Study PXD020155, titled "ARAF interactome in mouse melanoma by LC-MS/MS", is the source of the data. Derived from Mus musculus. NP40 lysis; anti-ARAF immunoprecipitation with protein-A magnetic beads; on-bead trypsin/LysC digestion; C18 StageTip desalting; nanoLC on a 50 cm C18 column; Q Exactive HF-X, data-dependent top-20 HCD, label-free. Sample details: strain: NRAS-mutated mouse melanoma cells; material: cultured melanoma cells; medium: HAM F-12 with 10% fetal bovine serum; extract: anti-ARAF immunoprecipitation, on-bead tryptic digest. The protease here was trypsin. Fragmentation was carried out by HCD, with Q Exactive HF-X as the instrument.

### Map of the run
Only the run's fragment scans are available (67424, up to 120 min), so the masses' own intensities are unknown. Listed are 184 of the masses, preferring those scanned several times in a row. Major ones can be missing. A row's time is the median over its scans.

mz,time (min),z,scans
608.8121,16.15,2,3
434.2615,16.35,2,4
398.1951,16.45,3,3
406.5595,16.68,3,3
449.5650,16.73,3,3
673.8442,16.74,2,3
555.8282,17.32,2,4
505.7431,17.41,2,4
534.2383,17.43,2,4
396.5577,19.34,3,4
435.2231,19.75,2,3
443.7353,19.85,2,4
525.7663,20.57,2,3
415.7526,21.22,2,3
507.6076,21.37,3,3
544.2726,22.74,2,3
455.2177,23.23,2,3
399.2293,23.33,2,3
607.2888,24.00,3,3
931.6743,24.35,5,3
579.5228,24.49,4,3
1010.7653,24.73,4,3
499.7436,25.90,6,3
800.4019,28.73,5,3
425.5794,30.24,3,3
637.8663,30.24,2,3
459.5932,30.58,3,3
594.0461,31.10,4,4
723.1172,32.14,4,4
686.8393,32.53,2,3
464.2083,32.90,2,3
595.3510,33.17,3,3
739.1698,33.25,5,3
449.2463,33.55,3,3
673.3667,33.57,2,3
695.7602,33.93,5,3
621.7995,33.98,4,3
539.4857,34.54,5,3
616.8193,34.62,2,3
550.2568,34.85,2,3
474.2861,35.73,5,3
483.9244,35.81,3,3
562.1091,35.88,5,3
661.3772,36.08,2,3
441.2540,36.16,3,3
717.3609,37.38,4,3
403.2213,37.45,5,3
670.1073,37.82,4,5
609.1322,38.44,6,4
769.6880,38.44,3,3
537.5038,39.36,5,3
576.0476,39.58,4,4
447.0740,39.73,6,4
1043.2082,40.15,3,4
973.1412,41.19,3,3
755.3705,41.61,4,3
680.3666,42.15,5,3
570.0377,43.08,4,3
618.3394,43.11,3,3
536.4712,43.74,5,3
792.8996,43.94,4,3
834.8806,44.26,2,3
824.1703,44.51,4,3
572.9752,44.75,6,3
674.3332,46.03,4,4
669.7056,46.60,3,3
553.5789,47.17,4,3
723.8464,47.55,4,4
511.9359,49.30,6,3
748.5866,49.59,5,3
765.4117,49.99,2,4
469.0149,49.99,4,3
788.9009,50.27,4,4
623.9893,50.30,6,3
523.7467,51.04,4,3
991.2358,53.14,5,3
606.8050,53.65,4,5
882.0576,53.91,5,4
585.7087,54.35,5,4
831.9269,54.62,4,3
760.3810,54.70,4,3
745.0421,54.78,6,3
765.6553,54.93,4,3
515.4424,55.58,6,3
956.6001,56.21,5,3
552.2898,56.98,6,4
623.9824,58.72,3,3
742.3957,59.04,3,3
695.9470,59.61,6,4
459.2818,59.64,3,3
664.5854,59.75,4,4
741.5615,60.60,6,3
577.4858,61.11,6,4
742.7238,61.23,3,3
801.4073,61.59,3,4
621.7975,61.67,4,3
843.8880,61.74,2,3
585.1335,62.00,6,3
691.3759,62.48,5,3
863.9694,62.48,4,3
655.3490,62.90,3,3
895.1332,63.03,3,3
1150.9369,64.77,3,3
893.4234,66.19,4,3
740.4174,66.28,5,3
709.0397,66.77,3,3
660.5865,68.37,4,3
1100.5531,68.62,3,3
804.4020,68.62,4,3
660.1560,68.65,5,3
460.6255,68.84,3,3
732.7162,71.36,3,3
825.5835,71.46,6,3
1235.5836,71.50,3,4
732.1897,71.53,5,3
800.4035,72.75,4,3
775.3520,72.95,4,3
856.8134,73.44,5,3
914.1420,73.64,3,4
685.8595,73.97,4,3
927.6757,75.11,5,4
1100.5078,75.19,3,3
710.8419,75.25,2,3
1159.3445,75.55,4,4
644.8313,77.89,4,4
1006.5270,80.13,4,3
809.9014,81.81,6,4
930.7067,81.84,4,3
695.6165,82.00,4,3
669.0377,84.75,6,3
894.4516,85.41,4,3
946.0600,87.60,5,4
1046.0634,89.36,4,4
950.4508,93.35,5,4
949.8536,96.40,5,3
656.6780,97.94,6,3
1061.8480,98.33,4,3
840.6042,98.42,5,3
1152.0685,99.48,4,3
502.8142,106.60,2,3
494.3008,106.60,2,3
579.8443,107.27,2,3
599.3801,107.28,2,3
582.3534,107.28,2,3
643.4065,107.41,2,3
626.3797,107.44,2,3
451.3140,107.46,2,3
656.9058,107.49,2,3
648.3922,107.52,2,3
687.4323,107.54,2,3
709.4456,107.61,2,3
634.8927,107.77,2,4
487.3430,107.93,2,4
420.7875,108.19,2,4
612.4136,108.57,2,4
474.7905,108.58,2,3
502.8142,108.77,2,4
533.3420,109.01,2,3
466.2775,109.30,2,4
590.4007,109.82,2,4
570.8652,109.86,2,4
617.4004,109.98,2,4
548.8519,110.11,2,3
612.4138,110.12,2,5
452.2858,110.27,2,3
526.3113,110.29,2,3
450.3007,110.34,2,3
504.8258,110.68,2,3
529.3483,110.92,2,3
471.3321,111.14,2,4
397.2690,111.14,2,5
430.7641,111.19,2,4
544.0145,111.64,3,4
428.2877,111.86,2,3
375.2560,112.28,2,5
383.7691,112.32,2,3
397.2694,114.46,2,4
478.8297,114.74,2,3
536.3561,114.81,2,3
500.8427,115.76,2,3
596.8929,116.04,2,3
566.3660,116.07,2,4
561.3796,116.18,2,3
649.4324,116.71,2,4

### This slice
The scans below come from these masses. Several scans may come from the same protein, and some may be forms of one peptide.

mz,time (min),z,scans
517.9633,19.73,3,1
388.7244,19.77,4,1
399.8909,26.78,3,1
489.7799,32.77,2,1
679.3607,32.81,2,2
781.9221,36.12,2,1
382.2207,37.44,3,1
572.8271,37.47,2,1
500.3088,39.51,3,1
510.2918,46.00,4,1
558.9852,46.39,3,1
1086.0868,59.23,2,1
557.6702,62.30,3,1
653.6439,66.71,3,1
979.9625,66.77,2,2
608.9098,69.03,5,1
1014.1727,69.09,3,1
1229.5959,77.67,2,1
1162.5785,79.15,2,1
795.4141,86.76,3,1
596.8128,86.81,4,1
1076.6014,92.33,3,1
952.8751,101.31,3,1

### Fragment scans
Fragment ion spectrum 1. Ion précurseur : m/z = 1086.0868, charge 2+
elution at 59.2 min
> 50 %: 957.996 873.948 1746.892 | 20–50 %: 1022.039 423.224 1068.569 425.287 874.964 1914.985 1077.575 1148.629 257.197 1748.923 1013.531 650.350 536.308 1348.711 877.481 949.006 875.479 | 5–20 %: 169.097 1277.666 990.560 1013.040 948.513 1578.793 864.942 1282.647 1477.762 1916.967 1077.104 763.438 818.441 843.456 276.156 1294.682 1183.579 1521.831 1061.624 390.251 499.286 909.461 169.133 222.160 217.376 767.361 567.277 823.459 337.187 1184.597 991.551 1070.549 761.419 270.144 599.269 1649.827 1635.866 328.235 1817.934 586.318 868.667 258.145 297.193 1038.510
Putative peptide: KKPAPATEAESALNLNLFEK
How sure: confident, 99%
Protein: ATP-dependent RNA helicase DHX29 (Dhx29, Q6PGC1)
Explained peaks: {"y(18)^2": 957.996, "y(16)^2": 873.948, "y(16)": 1746.892, "y(19)^2": 1022.039, "y(3)": 423.224, "b(4)": 425.287, "b(17)^2": 874.964, "y(18)": 1914.985, "p-NH3^2": 1077.575, "y(10)": 1148.629, "b(2)": 257.197, "b(17)": 1748.923, "y(19)-NH3^2": 1013.531, "y(5)": 650.350, "y(4)": 536.308, "y(12)": 1348.711, "y(7)": 877.481, "y(18)-H2O^2": 949.006, "int. PA": 169.097, "y(11)": 1277.666, "y(8)": 990.560, "b(19)^2": 1013.040, "b(18)^2": 948.513, "y(14)": 1578.793, "y(16)-H2O^2": 864.942, "y(13)": 1477.762, "p-H2O^2": 1077.104, "y(6)": 763.438, "b(16)^2": 818.441, "y(2)": 276.156, "b(13)": 1294.682, "b(15)": 1521.831, "y(17)^2": 909.461, "int. PAPATE": 567.277, "b(8)": 823.459, "int. PAPA": 337.187, "b(15)^2": 761.419, "int. PAT": 270.144, "int. PATEAE": 599.269, "y(15)": 1649.827, "b(16)": 1635.866, "y(17)": 1817.934, "y(2)-H2O": 258.145, "int. KPA": 297.193}

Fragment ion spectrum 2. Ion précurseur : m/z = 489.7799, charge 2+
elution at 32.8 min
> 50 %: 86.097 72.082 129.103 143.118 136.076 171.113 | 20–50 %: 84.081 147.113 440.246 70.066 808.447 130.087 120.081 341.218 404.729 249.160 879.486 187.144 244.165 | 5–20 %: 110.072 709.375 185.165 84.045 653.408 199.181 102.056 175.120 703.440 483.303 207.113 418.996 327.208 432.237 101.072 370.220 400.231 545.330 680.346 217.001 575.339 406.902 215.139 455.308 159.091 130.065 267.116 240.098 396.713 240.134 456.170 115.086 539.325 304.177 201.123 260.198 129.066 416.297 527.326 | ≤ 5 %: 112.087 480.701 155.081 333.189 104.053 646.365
Putative peptide: VAVGRYWK
How sure: confident, 99%
Protein: ATP-dependent RNA helicase DHX29 (Dhx29, Q6PGC1)
Explained peaks: {"immonium V": 72.082, "y(1)-H2O": 129.103, "a(2)": 143.118, "immonium Y": 136.076, "b(2)": 171.113, "immonium K-NH3": 84.081, "y(1)": 147.113, "y(7)^2": 440.246, "y(6)": 808.447, "y(1)-NH3": 130.087, "y(6)^2": 404.729, "y(7)": 879.486, "y(5)": 709.375, "b(5)": 483.303, "b(4)": 327.208, "a(5)": 455.308, "immonium W": 159.091, "immonium R-NH3": 112.087, "y(2)": 333.189, "b(6)": 646.365}

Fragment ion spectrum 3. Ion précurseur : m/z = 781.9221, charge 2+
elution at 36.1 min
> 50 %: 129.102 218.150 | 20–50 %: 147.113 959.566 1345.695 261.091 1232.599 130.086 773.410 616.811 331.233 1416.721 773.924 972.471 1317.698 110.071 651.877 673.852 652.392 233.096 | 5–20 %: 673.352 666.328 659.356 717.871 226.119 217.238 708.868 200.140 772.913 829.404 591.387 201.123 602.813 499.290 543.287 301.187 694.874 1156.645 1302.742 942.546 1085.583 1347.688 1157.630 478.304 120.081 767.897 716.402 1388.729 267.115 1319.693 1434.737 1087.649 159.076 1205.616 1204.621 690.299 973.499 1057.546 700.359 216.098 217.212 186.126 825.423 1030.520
Putative peptide: METNKPRDLFIAK
How sure: confident, 99%
Protein: ATP-dependent RNA helicase DHX29 (Dhx29, Q6PGC1)
Explained peaks: {"y(1)-H2O": 129.102, "y(2)": 218.150, "y(1)": 147.113, "y(8)": 959.566, "b(11)": 1345.695, "b(2)": 261.091, "b(10)": 1232.599, "y(1)-NH3": 130.086, "p-NH3^2": 773.410, "b(10)^2": 616.811, "y(3)": 331.233, "b(12)": 1416.721, "b(8)": 972.471, "a(11)": 1317.698, "y(11)^2": 651.877, "b(11)^2 M+1": 673.852, "a(2)": 233.096, "b(11)^2": 673.352, "b(12)^2": 708.868, "y(2)-H2O": 200.140, "p-H2O^2": 772.913, "y(5)": 591.387, "y(2)-NH3": 201.123, "y(11)": 1302.742, "y(8)-NH3": 942.546, "y(4)": 478.304, "immonium F": 120.081, "y(12)^2": 716.402, "a(12)": 1388.729, "y(9)": 1087.649, "a(10) M+1": 1205.616, "a(10)": 1204.621, "b(12)-NH3^2": 700.359, "int. TN": 216.098}

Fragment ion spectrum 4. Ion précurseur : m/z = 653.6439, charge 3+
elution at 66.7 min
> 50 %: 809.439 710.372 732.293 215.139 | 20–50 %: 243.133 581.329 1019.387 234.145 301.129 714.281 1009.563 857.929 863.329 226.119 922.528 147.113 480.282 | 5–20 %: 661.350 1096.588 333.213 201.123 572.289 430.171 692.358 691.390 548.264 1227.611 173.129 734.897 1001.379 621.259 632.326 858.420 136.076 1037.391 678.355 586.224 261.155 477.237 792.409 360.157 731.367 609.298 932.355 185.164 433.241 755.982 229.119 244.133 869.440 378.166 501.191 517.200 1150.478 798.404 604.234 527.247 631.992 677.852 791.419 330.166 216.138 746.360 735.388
Putative peptide: YHESSQMSSLVETFVSK
How sure: confident, 99%
Protein: ATP-dependent RNA helicase DHX29 (Dhx29, Q6PGC1)
Explained peaks: {"y(7)": 809.439, "y(6)": 710.372, "b(6)": 732.293, "y(5)": 581.329, "b(9)-H2O": 1019.387, "y(2)": 234.145, "b(2)": 301.129, "b(6)-H2O": 714.281, "y(9)": 1009.563, "b(7)": 863.329, "y(8)": 922.528, "y(1)": 147.113, "y(4)": 480.282, "y(10)": 1096.588, "y(3)": 333.213, "int. SL": 201.123, "b(3)": 430.171, "y(6)-H2O": 692.358, "int. SL-CO": 173.129, "immonium Y": 136.076, "b(9)": 1037.391, "y(12)^2": 678.355, "b(5)-H2O": 586.224, "int. VETF": 477.237, "y(7)-NH3": 792.409, "int. ETF-H2O": 360.157, "b(8)-H2O": 932.355, "int. VE": 229.119, "int. ETF": 378.166, "b(4)": 517.200, "b(10)": 1150.478, "b(5)": 604.234, "y(7)-H2O": 791.419, "int. VET": 330.166}
Apparently also in the isolation window: LEMDLKDLEAHIDTANK [z=3] - b(2) 243.133, y(2) 261.155, y(4) 433.241, y(5) 548.264, y(6) 661.350, y(7) 798.404

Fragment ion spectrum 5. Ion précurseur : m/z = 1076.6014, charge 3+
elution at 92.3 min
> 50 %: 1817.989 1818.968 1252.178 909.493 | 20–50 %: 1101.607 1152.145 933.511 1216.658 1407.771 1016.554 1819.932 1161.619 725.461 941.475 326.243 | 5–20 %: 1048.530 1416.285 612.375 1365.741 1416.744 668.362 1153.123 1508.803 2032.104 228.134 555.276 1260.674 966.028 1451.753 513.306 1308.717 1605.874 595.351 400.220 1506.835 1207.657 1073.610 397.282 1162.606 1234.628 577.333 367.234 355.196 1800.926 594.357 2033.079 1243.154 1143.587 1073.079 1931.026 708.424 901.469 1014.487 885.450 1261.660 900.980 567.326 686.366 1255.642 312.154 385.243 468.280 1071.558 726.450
Putative peptide: IVLATNIAETGITIPDVVFVIDTGRTKENK
How sure: confident, 99%
Protein: ATP-dependent RNA helicase DHX29 (Dhx29, Q6PGC1)
Explained peaks: {"y(16)": 1817.989, "y(23)^2": 1252.178, "y(16)^2": 909.493, "y(20)^2": 1101.607, "y(21)^2": 1152.145, "y(8)": 933.511, "y(22)^2": 1216.658, "y(12)": 1407.771, "y(18)^2": 1016.554, "y(10)": 1161.619, "b(7)": 725.461, "b(3)": 326.243, "y(9)": 1048.530, "y(26)^2": 1416.285, "b(6)": 612.375, "y(25)^2": 1365.741, "y(18)": 2032.104, "int. NI": 228.134, "y(11)": 1260.674, "y(17)^2": 966.028, "y(27)^2": 1451.753, "y(24)^2": 1308.717, "y(14)": 1605.874, "b(6)-NH3": 595.351, "int. LATN": 400.220, "y(13)": 1506.835, "y(22)-H2O^2": 1207.657, "b(4)": 397.282, "y(16)-NH3": 1800.926, "b(6)-H2O": 594.357, "y(23)-H2O^2": 1243.154, "y(19)^2": 1073.079, "y(17)": 1931.026, "b(7)-NH3": 708.424, "y(16)-NH3^2": 900.980, "int. PDV": 312.154, "int. VLAT": 385.243}

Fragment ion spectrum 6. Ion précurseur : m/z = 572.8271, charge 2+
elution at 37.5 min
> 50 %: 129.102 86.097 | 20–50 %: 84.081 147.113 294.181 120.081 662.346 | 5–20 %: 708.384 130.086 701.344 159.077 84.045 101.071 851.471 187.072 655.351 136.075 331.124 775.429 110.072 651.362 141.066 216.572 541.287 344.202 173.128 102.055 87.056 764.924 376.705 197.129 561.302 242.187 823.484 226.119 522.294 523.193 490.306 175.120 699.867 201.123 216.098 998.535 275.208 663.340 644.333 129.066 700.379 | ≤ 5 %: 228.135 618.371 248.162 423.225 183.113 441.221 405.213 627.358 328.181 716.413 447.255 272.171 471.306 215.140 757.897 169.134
Putative peptide: ERQQLPVFK
How sure: probable, 95%
Protein: ATP-dependent RNA helicase DHX29 (Dhx29, Q6PGC1)
Explained peaks: {"y(1)-H2O": 129.102, "immonium L/I": 86.097, "immonium K-NH3": 84.081, "y(1)": 147.113, "y(2)": 294.181, "immonium F": 120.081, "y(1)-NH3": 130.086, "immonium E-H2O": 84.045, "immonium Q": 101.071, "b(7)": 851.471, "b(5)": 655.351, "a(1)": 102.055, "b(6)^2": 376.705, "y(4)": 490.306, "b(8)": 998.535, "a(5)": 627.358, "b(5)^2": 328.181}
Apparently also in the isolation window: LKAADSDLQITNAQTK [z=3] - b(2) 242.187, y(2) 248.162, y(4) 447.255, y(5) 561.302, y(6) 662.346, b(7) 701.344, y(7) 775.429

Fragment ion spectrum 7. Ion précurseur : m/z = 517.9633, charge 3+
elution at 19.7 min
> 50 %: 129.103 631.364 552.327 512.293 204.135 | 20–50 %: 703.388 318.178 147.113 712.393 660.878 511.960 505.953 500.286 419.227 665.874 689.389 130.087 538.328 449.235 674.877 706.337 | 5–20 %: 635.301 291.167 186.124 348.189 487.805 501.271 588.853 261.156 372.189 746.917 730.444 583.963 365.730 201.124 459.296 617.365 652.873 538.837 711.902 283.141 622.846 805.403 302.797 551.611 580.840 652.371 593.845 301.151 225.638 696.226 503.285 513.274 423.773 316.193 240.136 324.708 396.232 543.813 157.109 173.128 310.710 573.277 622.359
Putative peptide: RHRVVVVAGETGSGK
How sure: confident, 99%
Protein: ATP-dependent RNA helicase DHX29 (Dhx29, Q6PGC1)
Explained peaks: {"y(1)-H2O": 129.103, "b(12)^2": 631.364, "b(10)^2": 552.327, "p-NH3^3": 512.293, "y(2)": 204.135, "b(14)^2": 703.388, "y(1)": 147.113, "p-H2O^3": 511.960, "b(13)-H2O^2": 665.874, "y(14)-H2O^2": 689.389, "y(1)-NH3": 130.087, "y(5)": 449.235, "b(13)^2": 674.877, "y(8)": 706.337, "y(7)": 635.301, "y(3)": 291.167, "y(2)-H2O": 186.124, "y(4)": 348.189, "b(9)^2": 487.805, "b(6)-NH3": 730.444, "b(6)-NH3^2": 365.730, "b(8)^2": 459.296, "b(12)-NH3^2": 622.846, "y(9)": 805.403, "b(11)-H2O^2": 593.845, "b(3)^2": 225.638, "b(7)^2": 423.773, "b(5)-NH3^2": 316.193, "b(5)^2": 324.708, "b(10)-NH3^2": 543.813, "b(12)-H2O^2": 622.359}

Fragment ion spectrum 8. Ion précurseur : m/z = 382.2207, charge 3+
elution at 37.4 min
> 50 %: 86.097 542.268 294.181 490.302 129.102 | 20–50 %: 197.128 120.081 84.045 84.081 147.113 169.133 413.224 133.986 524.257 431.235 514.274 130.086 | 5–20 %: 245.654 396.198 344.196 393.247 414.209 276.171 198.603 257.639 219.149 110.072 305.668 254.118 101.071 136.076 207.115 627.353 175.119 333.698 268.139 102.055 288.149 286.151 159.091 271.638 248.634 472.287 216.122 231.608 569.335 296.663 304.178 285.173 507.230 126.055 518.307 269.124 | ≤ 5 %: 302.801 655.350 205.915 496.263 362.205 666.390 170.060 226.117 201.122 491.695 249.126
The same neutral mass as scan 6, at another charge and at about the same time. Shared peaks include that scan's b(5), y(1), y(2) and y(4).
Putative peptide: ERQQLPVFK
How sure: confident, 99%
Protein: ATP-dependent RNA helicase DHX29 (Dhx29, Q6PGC1)
Explained peaks: {"immonium L/I": 86.097, "b(4)": 542.268, "y(2)": 294.181, "y(4)": 490.302, "y(1)-H2O": 129.102, "y(3)^2": 197.128, "immonium F": 120.081, "immonium E-H2O": 84.045, "immonium K-NH3": 84.081, "y(1)": 147.113, "int. RQQ": 413.224, "b(4)-H2O": 524.257, "a(4)": 514.274, "y(1)-NH3": 130.086, "y(4)^2": 245.654, "b(3)-H2O": 396.198, "int. PVF": 344.196, "y(3)": 393.247, "b(3)": 414.209, "y(2)-H2O": 276.171, "b(3)-H2O^2": 198.603, "immonium Q": 101.071, "a(5)": 627.353, "b(2)-H2O": 268.139, "a(1)": 102.055, "b(2)": 286.151, "b(4)^2": 271.638, "b(2)-NH3": 269.124, "b(5)": 655.350}

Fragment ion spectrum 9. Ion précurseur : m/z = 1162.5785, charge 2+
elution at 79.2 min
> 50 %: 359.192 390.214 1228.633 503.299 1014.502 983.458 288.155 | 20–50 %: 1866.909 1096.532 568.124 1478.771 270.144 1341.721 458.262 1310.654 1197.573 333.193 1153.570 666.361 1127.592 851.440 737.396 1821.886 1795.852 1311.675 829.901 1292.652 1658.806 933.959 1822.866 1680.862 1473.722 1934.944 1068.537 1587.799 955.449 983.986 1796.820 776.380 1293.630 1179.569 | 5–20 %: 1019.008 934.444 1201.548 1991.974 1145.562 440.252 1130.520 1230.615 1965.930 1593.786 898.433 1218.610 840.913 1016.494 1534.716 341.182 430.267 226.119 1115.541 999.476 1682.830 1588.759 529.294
Putative peptide: SSLAVADSDHLTIYNAYLGWK
How sure: confident, 99%
Protein: ATP-dependent RNA helicase DHX29 (Dhx29, Q6PGC1)
Explained peaks: {"b(4)": 359.192, "y(3)": 390.214, "y(10)": 1228.633, "y(4)": 503.299, "y(8)": 1014.502, "b(10)": 983.458, "b(3)": 288.155, "y(16)": 1866.909, "b(11)": 1096.532, "y(12)": 1478.771, "b(3)-H2O": 270.144, "y(11)": 1341.721, "b(5)": 458.262, "b(13)": 1310.654, "b(12)": 1197.573, "y(2)": 333.193, "p-H2O^2": 1153.570, "y(5)": 666.361, "y(9)": 1127.592, "y(7)": 851.440, "y(6)": 737.396, "b(17)": 1821.886, "y(15)": 1795.852, "b(16)^2": 829.901, "b(13)-H2O": 1292.652, "b(16)": 1658.806, "y(16)^2": 933.959, "y(14)": 1680.862, "b(14)": 1473.722, "b(18)": 1934.944, "a(11)": 1068.537, "a(10)": 955.449, "b(12)-H2O": 1179.569, "y(18)^2": 1019.008, "b(19)": 1991.974, "b(5)-H2O": 440.252, "y(13)": 1593.786, "y(15)^2": 898.433, "y(14)^2": 840.913, "b(4)-H2O": 341.182, "a(5)": 430.267, "b(6)": 529.294}

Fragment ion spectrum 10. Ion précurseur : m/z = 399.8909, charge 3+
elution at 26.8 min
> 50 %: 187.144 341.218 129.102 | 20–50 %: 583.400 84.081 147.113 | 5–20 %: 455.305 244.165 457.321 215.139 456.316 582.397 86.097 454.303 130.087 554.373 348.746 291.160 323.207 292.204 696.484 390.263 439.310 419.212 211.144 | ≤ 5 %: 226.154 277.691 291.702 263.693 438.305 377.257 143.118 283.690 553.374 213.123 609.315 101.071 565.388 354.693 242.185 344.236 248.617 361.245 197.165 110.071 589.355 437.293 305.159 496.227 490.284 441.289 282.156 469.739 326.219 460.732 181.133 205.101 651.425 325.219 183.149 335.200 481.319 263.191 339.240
Putative peptide: HRDSIVETLK
How sure: probable, 90%
Protein: ATP-dependent RNA helicase DHX29 (Dhx29, Q6PGC1)
Explained peaks: {"y(1)-H2O": 129.102, "immonium K-NH3": 84.081, "y(1)": 147.113, "immonium L/I": 86.097, "y(1)-NH3": 130.087, "b(7)^2": 419.212, "b(5)": 609.315, "b(6)^2": 354.693, "y(2)-H2O": 242.185, "b(4)^2": 248.617, "y(3)": 361.245, "immonium H": 110.071, "y(5)": 589.355, "b(5)^2": 305.159, "b(4)": 496.227, "y(4)": 490.284, "b(8)^2": 469.739, "b(8)-H2O^2": 460.732, "b(3)^2": 205.101}
Apparently also in the isolation window: TLKLPPK [z=2] - b(2) 215.139, y(2) 244.165, y(3) 341.218, y(4) 454.303, b(4) 456.316, b(5) 553.374, y(5) 582.397

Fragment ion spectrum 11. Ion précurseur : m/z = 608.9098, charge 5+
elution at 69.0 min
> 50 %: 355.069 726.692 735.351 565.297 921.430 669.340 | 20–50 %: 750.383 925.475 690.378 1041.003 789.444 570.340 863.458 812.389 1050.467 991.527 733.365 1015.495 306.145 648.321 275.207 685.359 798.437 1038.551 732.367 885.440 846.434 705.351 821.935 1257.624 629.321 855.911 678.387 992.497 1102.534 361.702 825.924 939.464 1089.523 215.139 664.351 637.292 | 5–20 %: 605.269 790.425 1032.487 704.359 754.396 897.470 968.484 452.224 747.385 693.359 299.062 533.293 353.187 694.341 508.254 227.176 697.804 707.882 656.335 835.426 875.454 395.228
Putative peptide: GQSVHQLLPPTYRDVWLEWSDEEKK
How sure: probable, 90%
Protein: ATP-dependent RNA helicase DHX29 (Dhx29, Q6PGC1)
Explained peaks: {"y(17)^3": 726.692, "y(6)": 735.351, "y(7)": 921.430, "b(7)": 750.383, "y(16)^2": 1041.003, "b(8)": 863.458, "y(8)": 1050.467, "b(7)-NH3": 733.365, "y(5)": 648.321, "y(2)": 275.207, "b(7)-H2O": 732.367, "b(15)^2": 846.434, "y(20)-H2O^2": 1257.624, "y(17)^2": 1089.523, "b(17)^3": 664.351, "y(16)-NH3^2": 1032.487, "int. QSVH": 452.224, "y(4)": 533.293, "y(16)^3": 694.341}

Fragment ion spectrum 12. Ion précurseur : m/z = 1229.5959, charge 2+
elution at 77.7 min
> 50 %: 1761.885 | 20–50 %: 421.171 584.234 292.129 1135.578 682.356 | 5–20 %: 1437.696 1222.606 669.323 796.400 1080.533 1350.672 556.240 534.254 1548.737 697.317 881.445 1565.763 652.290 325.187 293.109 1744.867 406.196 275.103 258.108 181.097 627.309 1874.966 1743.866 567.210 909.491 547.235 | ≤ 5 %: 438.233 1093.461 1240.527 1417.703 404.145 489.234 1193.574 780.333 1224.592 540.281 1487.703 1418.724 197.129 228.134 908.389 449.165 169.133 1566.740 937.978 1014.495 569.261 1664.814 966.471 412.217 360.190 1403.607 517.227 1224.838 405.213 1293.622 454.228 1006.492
Putative peptide: YQEYIPVQSGASPELNPFYQK
How sure: confident, 99%
Protein: ATP-dependent RNA helicase DHX29 (Dhx29, Q6PGC1)
Explained peaks: {"y(16)": 1761.885, "b(3)": 421.171, "b(4)": 584.234, "b(2)": 292.129, "y(9)": 1135.578, "y(5)": 682.356, "y(13)": 1437.696, "y(10)": 1222.606, "a(5)": 669.323, "y(6)": 796.400, "y(12)": 1350.672, "a(4)": 556.240, "int. QEYI": 534.254, "y(14)-NH3": 1548.737, "b(5)": 697.317, "y(16)^2": 881.445, "y(14)": 1565.763, "int. PVQ": 325.187, "y(16)-NH3": 1744.867, "int. EYI": 406.196, "b(2)-NH3": 275.103, "int. QE": 258.108, "y(17)": 1874.966, "y(16)-H2O": 1743.866, "b(4)-NH3": 567.210, "y(7)": 909.491, "y(3)": 438.233, "b(3)-NH3": 404.145, "int. PVQSGA": 540.281, "int. PV": 197.129, "int. VQ": 228.134, "int. PV-CO": 169.133, "y(17)^2": 937.978, "y(15)": 1664.814, "int. PVQS": 412.217, "int. PELN": 454.228}

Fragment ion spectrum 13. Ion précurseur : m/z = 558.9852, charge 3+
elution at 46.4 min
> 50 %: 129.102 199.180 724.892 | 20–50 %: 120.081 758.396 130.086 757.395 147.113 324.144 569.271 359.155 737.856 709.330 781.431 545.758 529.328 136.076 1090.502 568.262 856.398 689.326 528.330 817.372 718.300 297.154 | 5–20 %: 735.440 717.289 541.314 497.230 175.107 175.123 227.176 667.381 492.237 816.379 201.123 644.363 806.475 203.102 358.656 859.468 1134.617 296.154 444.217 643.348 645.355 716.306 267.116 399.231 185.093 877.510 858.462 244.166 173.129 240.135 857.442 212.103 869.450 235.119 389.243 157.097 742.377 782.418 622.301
Putative peptide: LLDAKEQAAAFKLEK
How sure: confident, 99%
Protein: ATP-dependent RNA helicase DHX29 (Dhx29, Q6PGC1)
Explained peaks: {"y(1)-H2O": 129.102, "a(2)": 199.180, "y(13)^2": 724.892, "immonium F": 120.081, "y(1)-NH3": 130.086, "y(1)": 147.113, "y(14)^2": 781.431, "y(6)": 735.440, "b(2)": 227.176, "y(12)^2": 667.381, "y(7)": 806.475, "y(10)": 1134.617, "y(8)": 877.510, "y(3)": 389.243}

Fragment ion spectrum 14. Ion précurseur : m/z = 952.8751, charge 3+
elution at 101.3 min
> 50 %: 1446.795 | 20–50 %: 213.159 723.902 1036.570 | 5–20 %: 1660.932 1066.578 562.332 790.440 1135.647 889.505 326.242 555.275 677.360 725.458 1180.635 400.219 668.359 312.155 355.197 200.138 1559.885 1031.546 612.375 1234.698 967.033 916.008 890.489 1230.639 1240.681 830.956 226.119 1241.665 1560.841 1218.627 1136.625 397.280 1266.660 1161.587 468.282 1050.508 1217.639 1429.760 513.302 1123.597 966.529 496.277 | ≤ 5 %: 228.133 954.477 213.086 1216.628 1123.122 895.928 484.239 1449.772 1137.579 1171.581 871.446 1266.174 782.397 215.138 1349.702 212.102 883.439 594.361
Relative to scan 5, this peptide measures about 371.18 Da lighter. Recurring here: scan 5's b(3), b(4), b(6) and b(7). Moved by the same mass: that scan's y(8) to 562.332 (y(5) here), y(9) to 677.360 (y(6) here), y(10) to 790.440 (y(7) here), y(11) to 889.505 (y(8) here), y(12) to 1036.570 (y(9) here).
Putative peptide: IVLATNIAETGITIPDVVFVIDTGRTK
How sure: confident, 99%
Protein: ATP-dependent RNA helicase DHX29 (Dhx29, Q6PGC1)
Explained peaks: {"y(13)": 1446.795, "b(2)": 213.159, "y(13)^2": 723.902, "y(9)": 1036.570, "y(15)": 1660.932, "y(20)^2": 1066.578, "y(5)": 562.332, "y(7)": 790.440, "y(10)": 1135.647, "y(8)": 889.505, "b(3)": 326.242, "y(6)": 677.360, "b(7)": 725.458, "int. LATN": 400.219, "int. PDV": 312.155, "int. NI-CO": 200.138, "y(14)": 1559.885, "b(6)": 612.375, "y(11)": 1234.698, "y(18)^2 M+1": 967.033, "y(17)^2": 916.008, "y(15)^2": 830.956, "b(4)": 397.280, "y(13)-NH3": 1429.760, "y(18)^2": 966.529, "int. NI": 228.133, "int. PD": 213.086, "y(21)^2": 1123.122, "y(24)^2": 1266.174, "int. IT": 215.138, "b(6)-H2O": 594.361}

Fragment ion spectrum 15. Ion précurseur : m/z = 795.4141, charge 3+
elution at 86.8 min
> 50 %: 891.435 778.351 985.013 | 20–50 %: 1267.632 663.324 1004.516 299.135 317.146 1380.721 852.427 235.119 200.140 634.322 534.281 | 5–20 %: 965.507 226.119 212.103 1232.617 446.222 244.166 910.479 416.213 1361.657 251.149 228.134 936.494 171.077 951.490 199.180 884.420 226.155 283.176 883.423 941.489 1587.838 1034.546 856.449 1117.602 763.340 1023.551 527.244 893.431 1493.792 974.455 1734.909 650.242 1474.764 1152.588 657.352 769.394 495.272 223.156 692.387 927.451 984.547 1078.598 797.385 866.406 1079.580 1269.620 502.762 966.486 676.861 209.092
Putative peptide: STQVPHFLLEDLLLDECGARK
How sure: confident, 99%
Protein: ATP-dependent RNA helicase DHX29 (Dhx29, Q6PGC1)
Explained peaks: {"y(8)": 891.435, "y(7)": 778.351, "y(17)^2": 985.013, "b(11)": 1267.632, "y(6)": 663.324, "y(9)": 1004.516, "b(3)-H2O": 299.135, "b(3)": 317.146, "b(12)": 1380.721, "int. PH": 235.119, "int. QV-CO": 200.140, "b(11)^2": 634.322, "y(5)": 534.281, "y(11)": 1232.617, "y(8)^2": 446.222, "b(8)": 910.479, "b(4)": 416.213, "y(12)": 1361.657, "int. QV": 228.134, "y(16)^2": 936.494, "b(2)-H2O": 171.077, "y(14)": 1587.838, "y(18)^2": 1034.546, "y(10)": 1117.602, "b(9)": 1023.551, "b(13)": 1493.792, "y(15)": 1734.909, "y(13)": 1474.764, "a(7)": 769.394, "int. PHFL": 495.272, "b(7)": 797.385, "y(9)^2": 502.762}

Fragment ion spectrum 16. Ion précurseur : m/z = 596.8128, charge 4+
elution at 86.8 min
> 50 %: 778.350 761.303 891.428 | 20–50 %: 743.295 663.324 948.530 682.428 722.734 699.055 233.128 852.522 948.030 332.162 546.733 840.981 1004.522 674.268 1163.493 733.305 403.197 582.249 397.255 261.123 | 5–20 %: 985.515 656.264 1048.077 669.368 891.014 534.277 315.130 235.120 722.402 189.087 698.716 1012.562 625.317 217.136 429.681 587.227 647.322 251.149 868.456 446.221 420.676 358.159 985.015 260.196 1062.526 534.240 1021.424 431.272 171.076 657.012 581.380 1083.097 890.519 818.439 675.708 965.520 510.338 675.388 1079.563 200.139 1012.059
The same neutral mass as scan 15, at another charge and at about the same time. The peaks in common include scan 15's y(5), y(6), y(7), y(8), y(8)^2, y(9) and y(17)^2.
Putative peptide: STQVPHFLLEDLLLDECGARK
How sure: probable, 90%
Protein: ATP-dependent RNA helicase DHX29 (Dhx29, Q6PGC1)
Explained peaks: {"y(7)": 778.350, "y(8)": 891.428, "y(6)": 663.324, "y(6)^2": 332.162, "y(9)": 1004.522, "y(17)^2 M+1": 985.515, "y(5)": 534.277, "b(2)": 189.087, "b(11)-H2O^2": 625.317, "y(8)^2": 446.221, "int. LED": 358.159, "y(17)^2": 985.015, "y(4)": 431.272, "b(2)-H2O": 171.076, "y(17)^3": 657.012}

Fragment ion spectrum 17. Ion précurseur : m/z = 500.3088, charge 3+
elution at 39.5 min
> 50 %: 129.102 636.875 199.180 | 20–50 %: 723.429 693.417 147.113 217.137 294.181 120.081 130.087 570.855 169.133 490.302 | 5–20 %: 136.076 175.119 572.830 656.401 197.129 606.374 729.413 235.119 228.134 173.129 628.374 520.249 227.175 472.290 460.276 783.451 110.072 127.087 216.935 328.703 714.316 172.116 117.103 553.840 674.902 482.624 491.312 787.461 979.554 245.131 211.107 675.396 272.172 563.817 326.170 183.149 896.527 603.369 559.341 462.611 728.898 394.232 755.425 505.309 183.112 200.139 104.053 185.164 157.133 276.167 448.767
Against scan 8, this peptide measures about 354.26 Da heavier. Recurring here: that scan's y(1), y(2), y(3)^2 and y(4). Shifted by that mass, divided by the ion's charge: that scan's b(4) to 896.527 (b(7) here), b(4)^2 to 448.767 (b(7)^2 here).
Putative peptide: LLKERQQLPVFK
How sure: confident, 99%
Protein: ATP-dependent RNA helicase DHX29 (Dhx29, Q6PGC1)
Explained peaks: {"y(1)-H2O": 129.102, "y(10)^2": 636.875, "a(2)": 199.180, "y(11)^2": 693.417, "y(1)": 147.113, "y(2)": 294.181, "immonium F": 120.081, "y(1)-NH3": 130.087, "b(3)-H2O^2": 169.133, "y(4)": 490.302, "y(9)^2": 572.830, "y(3)^2": 197.129, "b(2)": 227.175, "y(4)-H2O": 472.290, "b(9)^2": 553.840, "y(9)-H2O^2": 563.817, "b(7)": 896.527, "b(10)^2": 603.369, "y(11)^3": 462.611, "b(8)^2": 505.309, "b(7)^2": 448.767}

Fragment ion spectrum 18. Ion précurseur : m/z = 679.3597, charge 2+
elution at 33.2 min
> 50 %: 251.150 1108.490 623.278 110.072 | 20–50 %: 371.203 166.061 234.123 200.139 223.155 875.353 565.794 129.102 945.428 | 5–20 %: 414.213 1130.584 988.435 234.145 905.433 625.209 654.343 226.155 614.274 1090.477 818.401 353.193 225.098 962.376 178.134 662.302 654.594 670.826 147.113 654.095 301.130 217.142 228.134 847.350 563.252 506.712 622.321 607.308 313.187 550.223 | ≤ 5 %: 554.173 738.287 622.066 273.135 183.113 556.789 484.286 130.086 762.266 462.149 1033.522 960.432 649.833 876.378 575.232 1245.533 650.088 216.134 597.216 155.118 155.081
Putative peptide: NLPKSPNPSFEK
How sure: probable, 90%
Protein: ATP-dependent RNA helicase DHX29 (Dhx29, Q6PGC1)
Explained peaks: {"a(2)": 200.139, "y(10)^2": 565.794, "y(1)-H2O": 129.102, "y(10)": 1130.584, "y(8)": 905.433, "y(7)": 818.401, "y(1)": 147.113, "b(2)": 228.134, "y(5)": 607.308, "y(10)-H2O^2": 556.789, "y(1)-NH3": 130.086, "y(9)": 1033.522}

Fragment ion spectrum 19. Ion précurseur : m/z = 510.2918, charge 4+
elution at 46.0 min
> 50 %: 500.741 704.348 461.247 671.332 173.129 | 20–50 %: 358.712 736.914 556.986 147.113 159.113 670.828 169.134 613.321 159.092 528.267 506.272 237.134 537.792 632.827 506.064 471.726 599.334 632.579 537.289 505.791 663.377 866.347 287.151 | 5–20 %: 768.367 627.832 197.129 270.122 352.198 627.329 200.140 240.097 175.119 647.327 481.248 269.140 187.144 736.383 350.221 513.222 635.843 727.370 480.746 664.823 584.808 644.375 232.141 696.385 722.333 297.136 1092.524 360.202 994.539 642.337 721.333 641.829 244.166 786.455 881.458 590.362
Putative peptide: QQLPVFKHRDSIVETLK
How sure: probable, 90%
Protein: ATP-dependent RNA helicase DHX29 (Dhx29, Q6PGC1)
Explained peaks: {"y(12)^2": 736.914, "y(14)^3": 556.986, "y(1)": 147.113, "y(4)-NH3^2": 237.134, "y(10)^2": 599.334, "p-H2O^4": 505.791, "y(11)^2": 663.377, "b(3)-H2O": 352.198, "b(2)-NH3": 240.097, "y(13)^2": 786.455}
Apparently also in the isolation window: QWGWTQGR [z=2] - y(1) 175.119, y(2) 232.141, y(3) 360.202, y(4) 461.247, y(5) 647.327, y(6) 704.348

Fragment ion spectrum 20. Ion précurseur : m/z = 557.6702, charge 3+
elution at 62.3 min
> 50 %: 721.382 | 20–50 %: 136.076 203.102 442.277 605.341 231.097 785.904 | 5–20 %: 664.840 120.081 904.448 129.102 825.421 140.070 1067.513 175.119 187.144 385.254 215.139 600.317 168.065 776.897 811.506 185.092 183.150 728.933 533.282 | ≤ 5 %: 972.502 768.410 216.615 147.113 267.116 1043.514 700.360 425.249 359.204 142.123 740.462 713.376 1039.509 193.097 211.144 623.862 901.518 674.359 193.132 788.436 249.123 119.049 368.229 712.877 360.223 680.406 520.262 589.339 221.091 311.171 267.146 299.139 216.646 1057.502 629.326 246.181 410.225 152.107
Putative peptide: LTPLGQHLAALPVNVK
How sure: probable, 90%
Protein: ATP-dependent RNA helicase DHX29 (Dhx29, Q6PGC1)
Explained peaks: {"y(1)-H2O": 129.102, "a(2)": 187.144, "b(2)": 215.139, "y(8)": 811.506, "y(14)^2": 728.933, "y(1)": 147.113, "y(7)": 740.462, "y(12)^2": 623.862, "y(3)": 360.223, "y(13)^2": 680.406, "y(2)": 246.181}

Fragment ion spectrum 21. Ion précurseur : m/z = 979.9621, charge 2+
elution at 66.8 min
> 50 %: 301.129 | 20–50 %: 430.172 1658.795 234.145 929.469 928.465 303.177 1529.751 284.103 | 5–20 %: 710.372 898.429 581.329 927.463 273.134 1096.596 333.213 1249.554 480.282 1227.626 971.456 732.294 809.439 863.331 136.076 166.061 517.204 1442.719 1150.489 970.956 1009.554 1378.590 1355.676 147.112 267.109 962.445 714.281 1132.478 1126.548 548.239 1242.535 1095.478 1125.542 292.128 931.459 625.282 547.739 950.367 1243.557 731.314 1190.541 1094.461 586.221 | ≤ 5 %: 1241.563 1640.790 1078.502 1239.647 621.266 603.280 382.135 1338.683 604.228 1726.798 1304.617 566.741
Same neutral mass as scan 4, in a different charge state and at about the same time. Recurring here: scan 4's y(2), y(3), y(4), y(5), y(6), y(7), y(9) and y(10).
Putative peptide: YHESSQMSSLVETFVSK
How sure: confident, 99%
Protein: ATP-dependent RNA helicase DHX29 (Dhx29, Q6PGC1)
Explained peaks: {"b(2)": 301.129, "b(3)": 430.172, "y(15)": 1658.795, "y(2)": 234.145, "y(14)": 1529.751, "y(6)": 710.372, "y(16)^2": 898.429, "y(5)": 581.329, "a(2)": 273.134, "y(10)": 1096.596, "y(3)": 333.213, "b(11)": 1249.554, "y(4)": 480.282, "y(11)": 1227.626, "p-NH3^2": 971.456, "b(6)": 732.294, "y(7)": 809.439, "b(7)": 863.331, "immonium Y": 136.076, "b(4)": 517.204, "y(13)": 1442.719, "b(10)": 1150.489, "p-H2O^2": 970.956, "y(9)": 1009.554, "b(12)": 1378.590, "y(12)": 1355.676, "y(1)": 147.112, "int. HE": 267.109, "b(6)-H2O": 714.281, "b(10)-H2O": 1132.478, "b(11)^2": 625.282, "b(8)": 950.367, "b(13)-H2O^2": 731.314, "b(5)-H2O": 586.221, "y(15)-H2O": 1640.790, "b(10)-H2O^2": 566.741}

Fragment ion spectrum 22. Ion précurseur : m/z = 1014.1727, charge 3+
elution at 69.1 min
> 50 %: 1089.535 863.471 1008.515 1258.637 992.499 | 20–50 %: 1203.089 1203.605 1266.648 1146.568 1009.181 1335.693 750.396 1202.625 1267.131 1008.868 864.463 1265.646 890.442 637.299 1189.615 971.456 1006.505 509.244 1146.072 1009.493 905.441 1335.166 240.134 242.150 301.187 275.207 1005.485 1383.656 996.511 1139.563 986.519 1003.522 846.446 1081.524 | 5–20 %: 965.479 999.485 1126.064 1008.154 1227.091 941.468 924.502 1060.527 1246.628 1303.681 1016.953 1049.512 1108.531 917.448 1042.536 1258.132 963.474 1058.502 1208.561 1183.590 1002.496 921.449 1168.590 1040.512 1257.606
Same neutral mass as scan 11, in a different charge state and at about the same time. The peaks in common include that scan's b(7), b(8), b(15)^2, y(2), y(7) and y(17)^2.
Putative peptide: GQSVHQLLPPTYRDVWLEWSDEEKK
How sure: probable, 90%
Protein: ATP-dependent RNA helicase DHX29 (Dhx29, Q6PGC1)
Explained peaks: {"y(17)^2": 1089.535, "b(8)": 863.471, "p-NH3^3": 1008.515, "y(20)^2": 1266.648, "y(18)^2 M+1": 1146.568, "b(7)": 750.396, "y(19)^2": 1202.625, "b(6)": 637.299, "b(5)": 509.244, "y(18)^2": 1146.072, "y(21)^2": 1335.166, "y(2)": 275.207, "b(23)^2": 1383.656, "b(15)^2": 846.446, "p-H2O^3": 1008.154, "b(12)-H2O": 1303.681, "y(20)-NH3^2": 1258.132, "y(7)": 921.449}

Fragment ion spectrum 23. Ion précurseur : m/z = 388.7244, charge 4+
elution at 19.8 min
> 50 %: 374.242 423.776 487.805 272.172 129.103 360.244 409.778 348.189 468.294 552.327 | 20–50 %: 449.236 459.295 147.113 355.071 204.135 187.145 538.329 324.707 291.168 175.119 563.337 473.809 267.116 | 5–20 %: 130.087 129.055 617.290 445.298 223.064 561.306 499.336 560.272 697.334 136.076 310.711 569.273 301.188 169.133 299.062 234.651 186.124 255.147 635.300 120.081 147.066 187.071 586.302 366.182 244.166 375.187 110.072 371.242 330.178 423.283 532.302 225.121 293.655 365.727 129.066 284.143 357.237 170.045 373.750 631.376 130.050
The same neutral mass as scan 7, at another charge and at about the same time. Shared peaks include scan 7's b(9)^2, b(10)^2, y(1), y(2), y(3), y(4), y(5) and y(7).
Putative peptide: RHRVVVVAGETGSGK
How sure: confident, 99%
Protein: ATP-dependent RNA helicase DHX29 (Dhx29, Q6PGC1)
Explained peaks: {"b(6)^2": 374.242, "b(7)^2": 423.776, "b(9)^2": 487.805, "y(1)-H2O": 129.103, "y(4)": 348.189, "b(10)^2": 552.327, "y(5)": 449.236, "b(8)^2": 459.295, "y(1)": 147.113, "y(2)": 204.135, "b(5)^2": 324.707, "y(3)": 291.168, "y(1)-NH3": 130.087, "y(7)-H2O": 617.290, "y(6)-H2O": 560.272, "y(2)-H2O": 186.124, "y(7)": 635.300, "int. GE": 187.071, "immonium H": 110.072, "y(4)-H2O": 330.178, "y(5)^2": 225.121, "b(6)-NH3^2": 365.727, "int. AG": 129.066, "b(5)-NH3": 631.376}

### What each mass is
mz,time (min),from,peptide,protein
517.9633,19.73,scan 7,RHRVVVVAGETGSGK,Dhx29
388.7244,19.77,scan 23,RHRVVVVAGETGSGK,Dhx29
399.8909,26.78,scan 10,HRDSIVETLK,Dhx29
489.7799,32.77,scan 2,VAVGRYWK,Dhx29
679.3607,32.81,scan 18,NLPKSPNPSFEK,Dhx29
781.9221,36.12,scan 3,METNKPRDLFIAK,Dhx29
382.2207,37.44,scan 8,ERQQLPVFK,Dhx29
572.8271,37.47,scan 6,ERQQLPVFK,Dhx29
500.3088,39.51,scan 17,LLKERQQLPVFK,Dhx29
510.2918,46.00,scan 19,QQLPVFKHRDSIVETLK,Dhx29
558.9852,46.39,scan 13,LLDAKEQAAAFKLEK,Dhx29
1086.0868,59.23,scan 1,KKPAPATEAESALNLNLFEK,Dhx29
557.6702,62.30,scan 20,LTPLGQHLAALPVNVK,Dhx29
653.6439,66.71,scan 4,YHESSQMSSLVETFVSK,Dhx29
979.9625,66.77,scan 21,YHESSQMSSLVETFVSK,Dhx29
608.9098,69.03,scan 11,GQSVHQLLPPTYRDVWLEWSDEEKK,Dhx29
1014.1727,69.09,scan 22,GQSVHQLLPPTYRDVWLEWSDEEKK,Dhx29
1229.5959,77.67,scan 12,YQEYIPVQSGASPELNPFYQK,Dhx29
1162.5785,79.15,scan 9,SSLAVADSDHLTIYNAYLGWK,Dhx29
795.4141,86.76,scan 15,STQVPHFLLEDLLLDECGARK,Dhx29
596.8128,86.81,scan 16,STQVPHFLLEDLLLDECGARK,Dhx29
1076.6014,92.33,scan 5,IVLATNIAETGITIPDVVFVIDTGRTKENK,Dhx29
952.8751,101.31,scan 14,IVLATNIAETGITIPDVVFVIDTGRTK,Dhx29

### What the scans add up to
- Scans 1, 2, 3, 4, 5, 6, 7, 8, 9, 10, 11, 12, 13, 14, 15, 16, 17, 18, 19, 20, 21, 22 and 23: 18 peptides of ATP-dependent RNA helicase DHX29 (Dhx29, Q6PGC1). These scans cover residues 269-283, 325-344, 388-407, 449-473, 480-492, 564-621, 807-827, 925-971, 1065-1080 and 1125-1145 of its 1365 residues.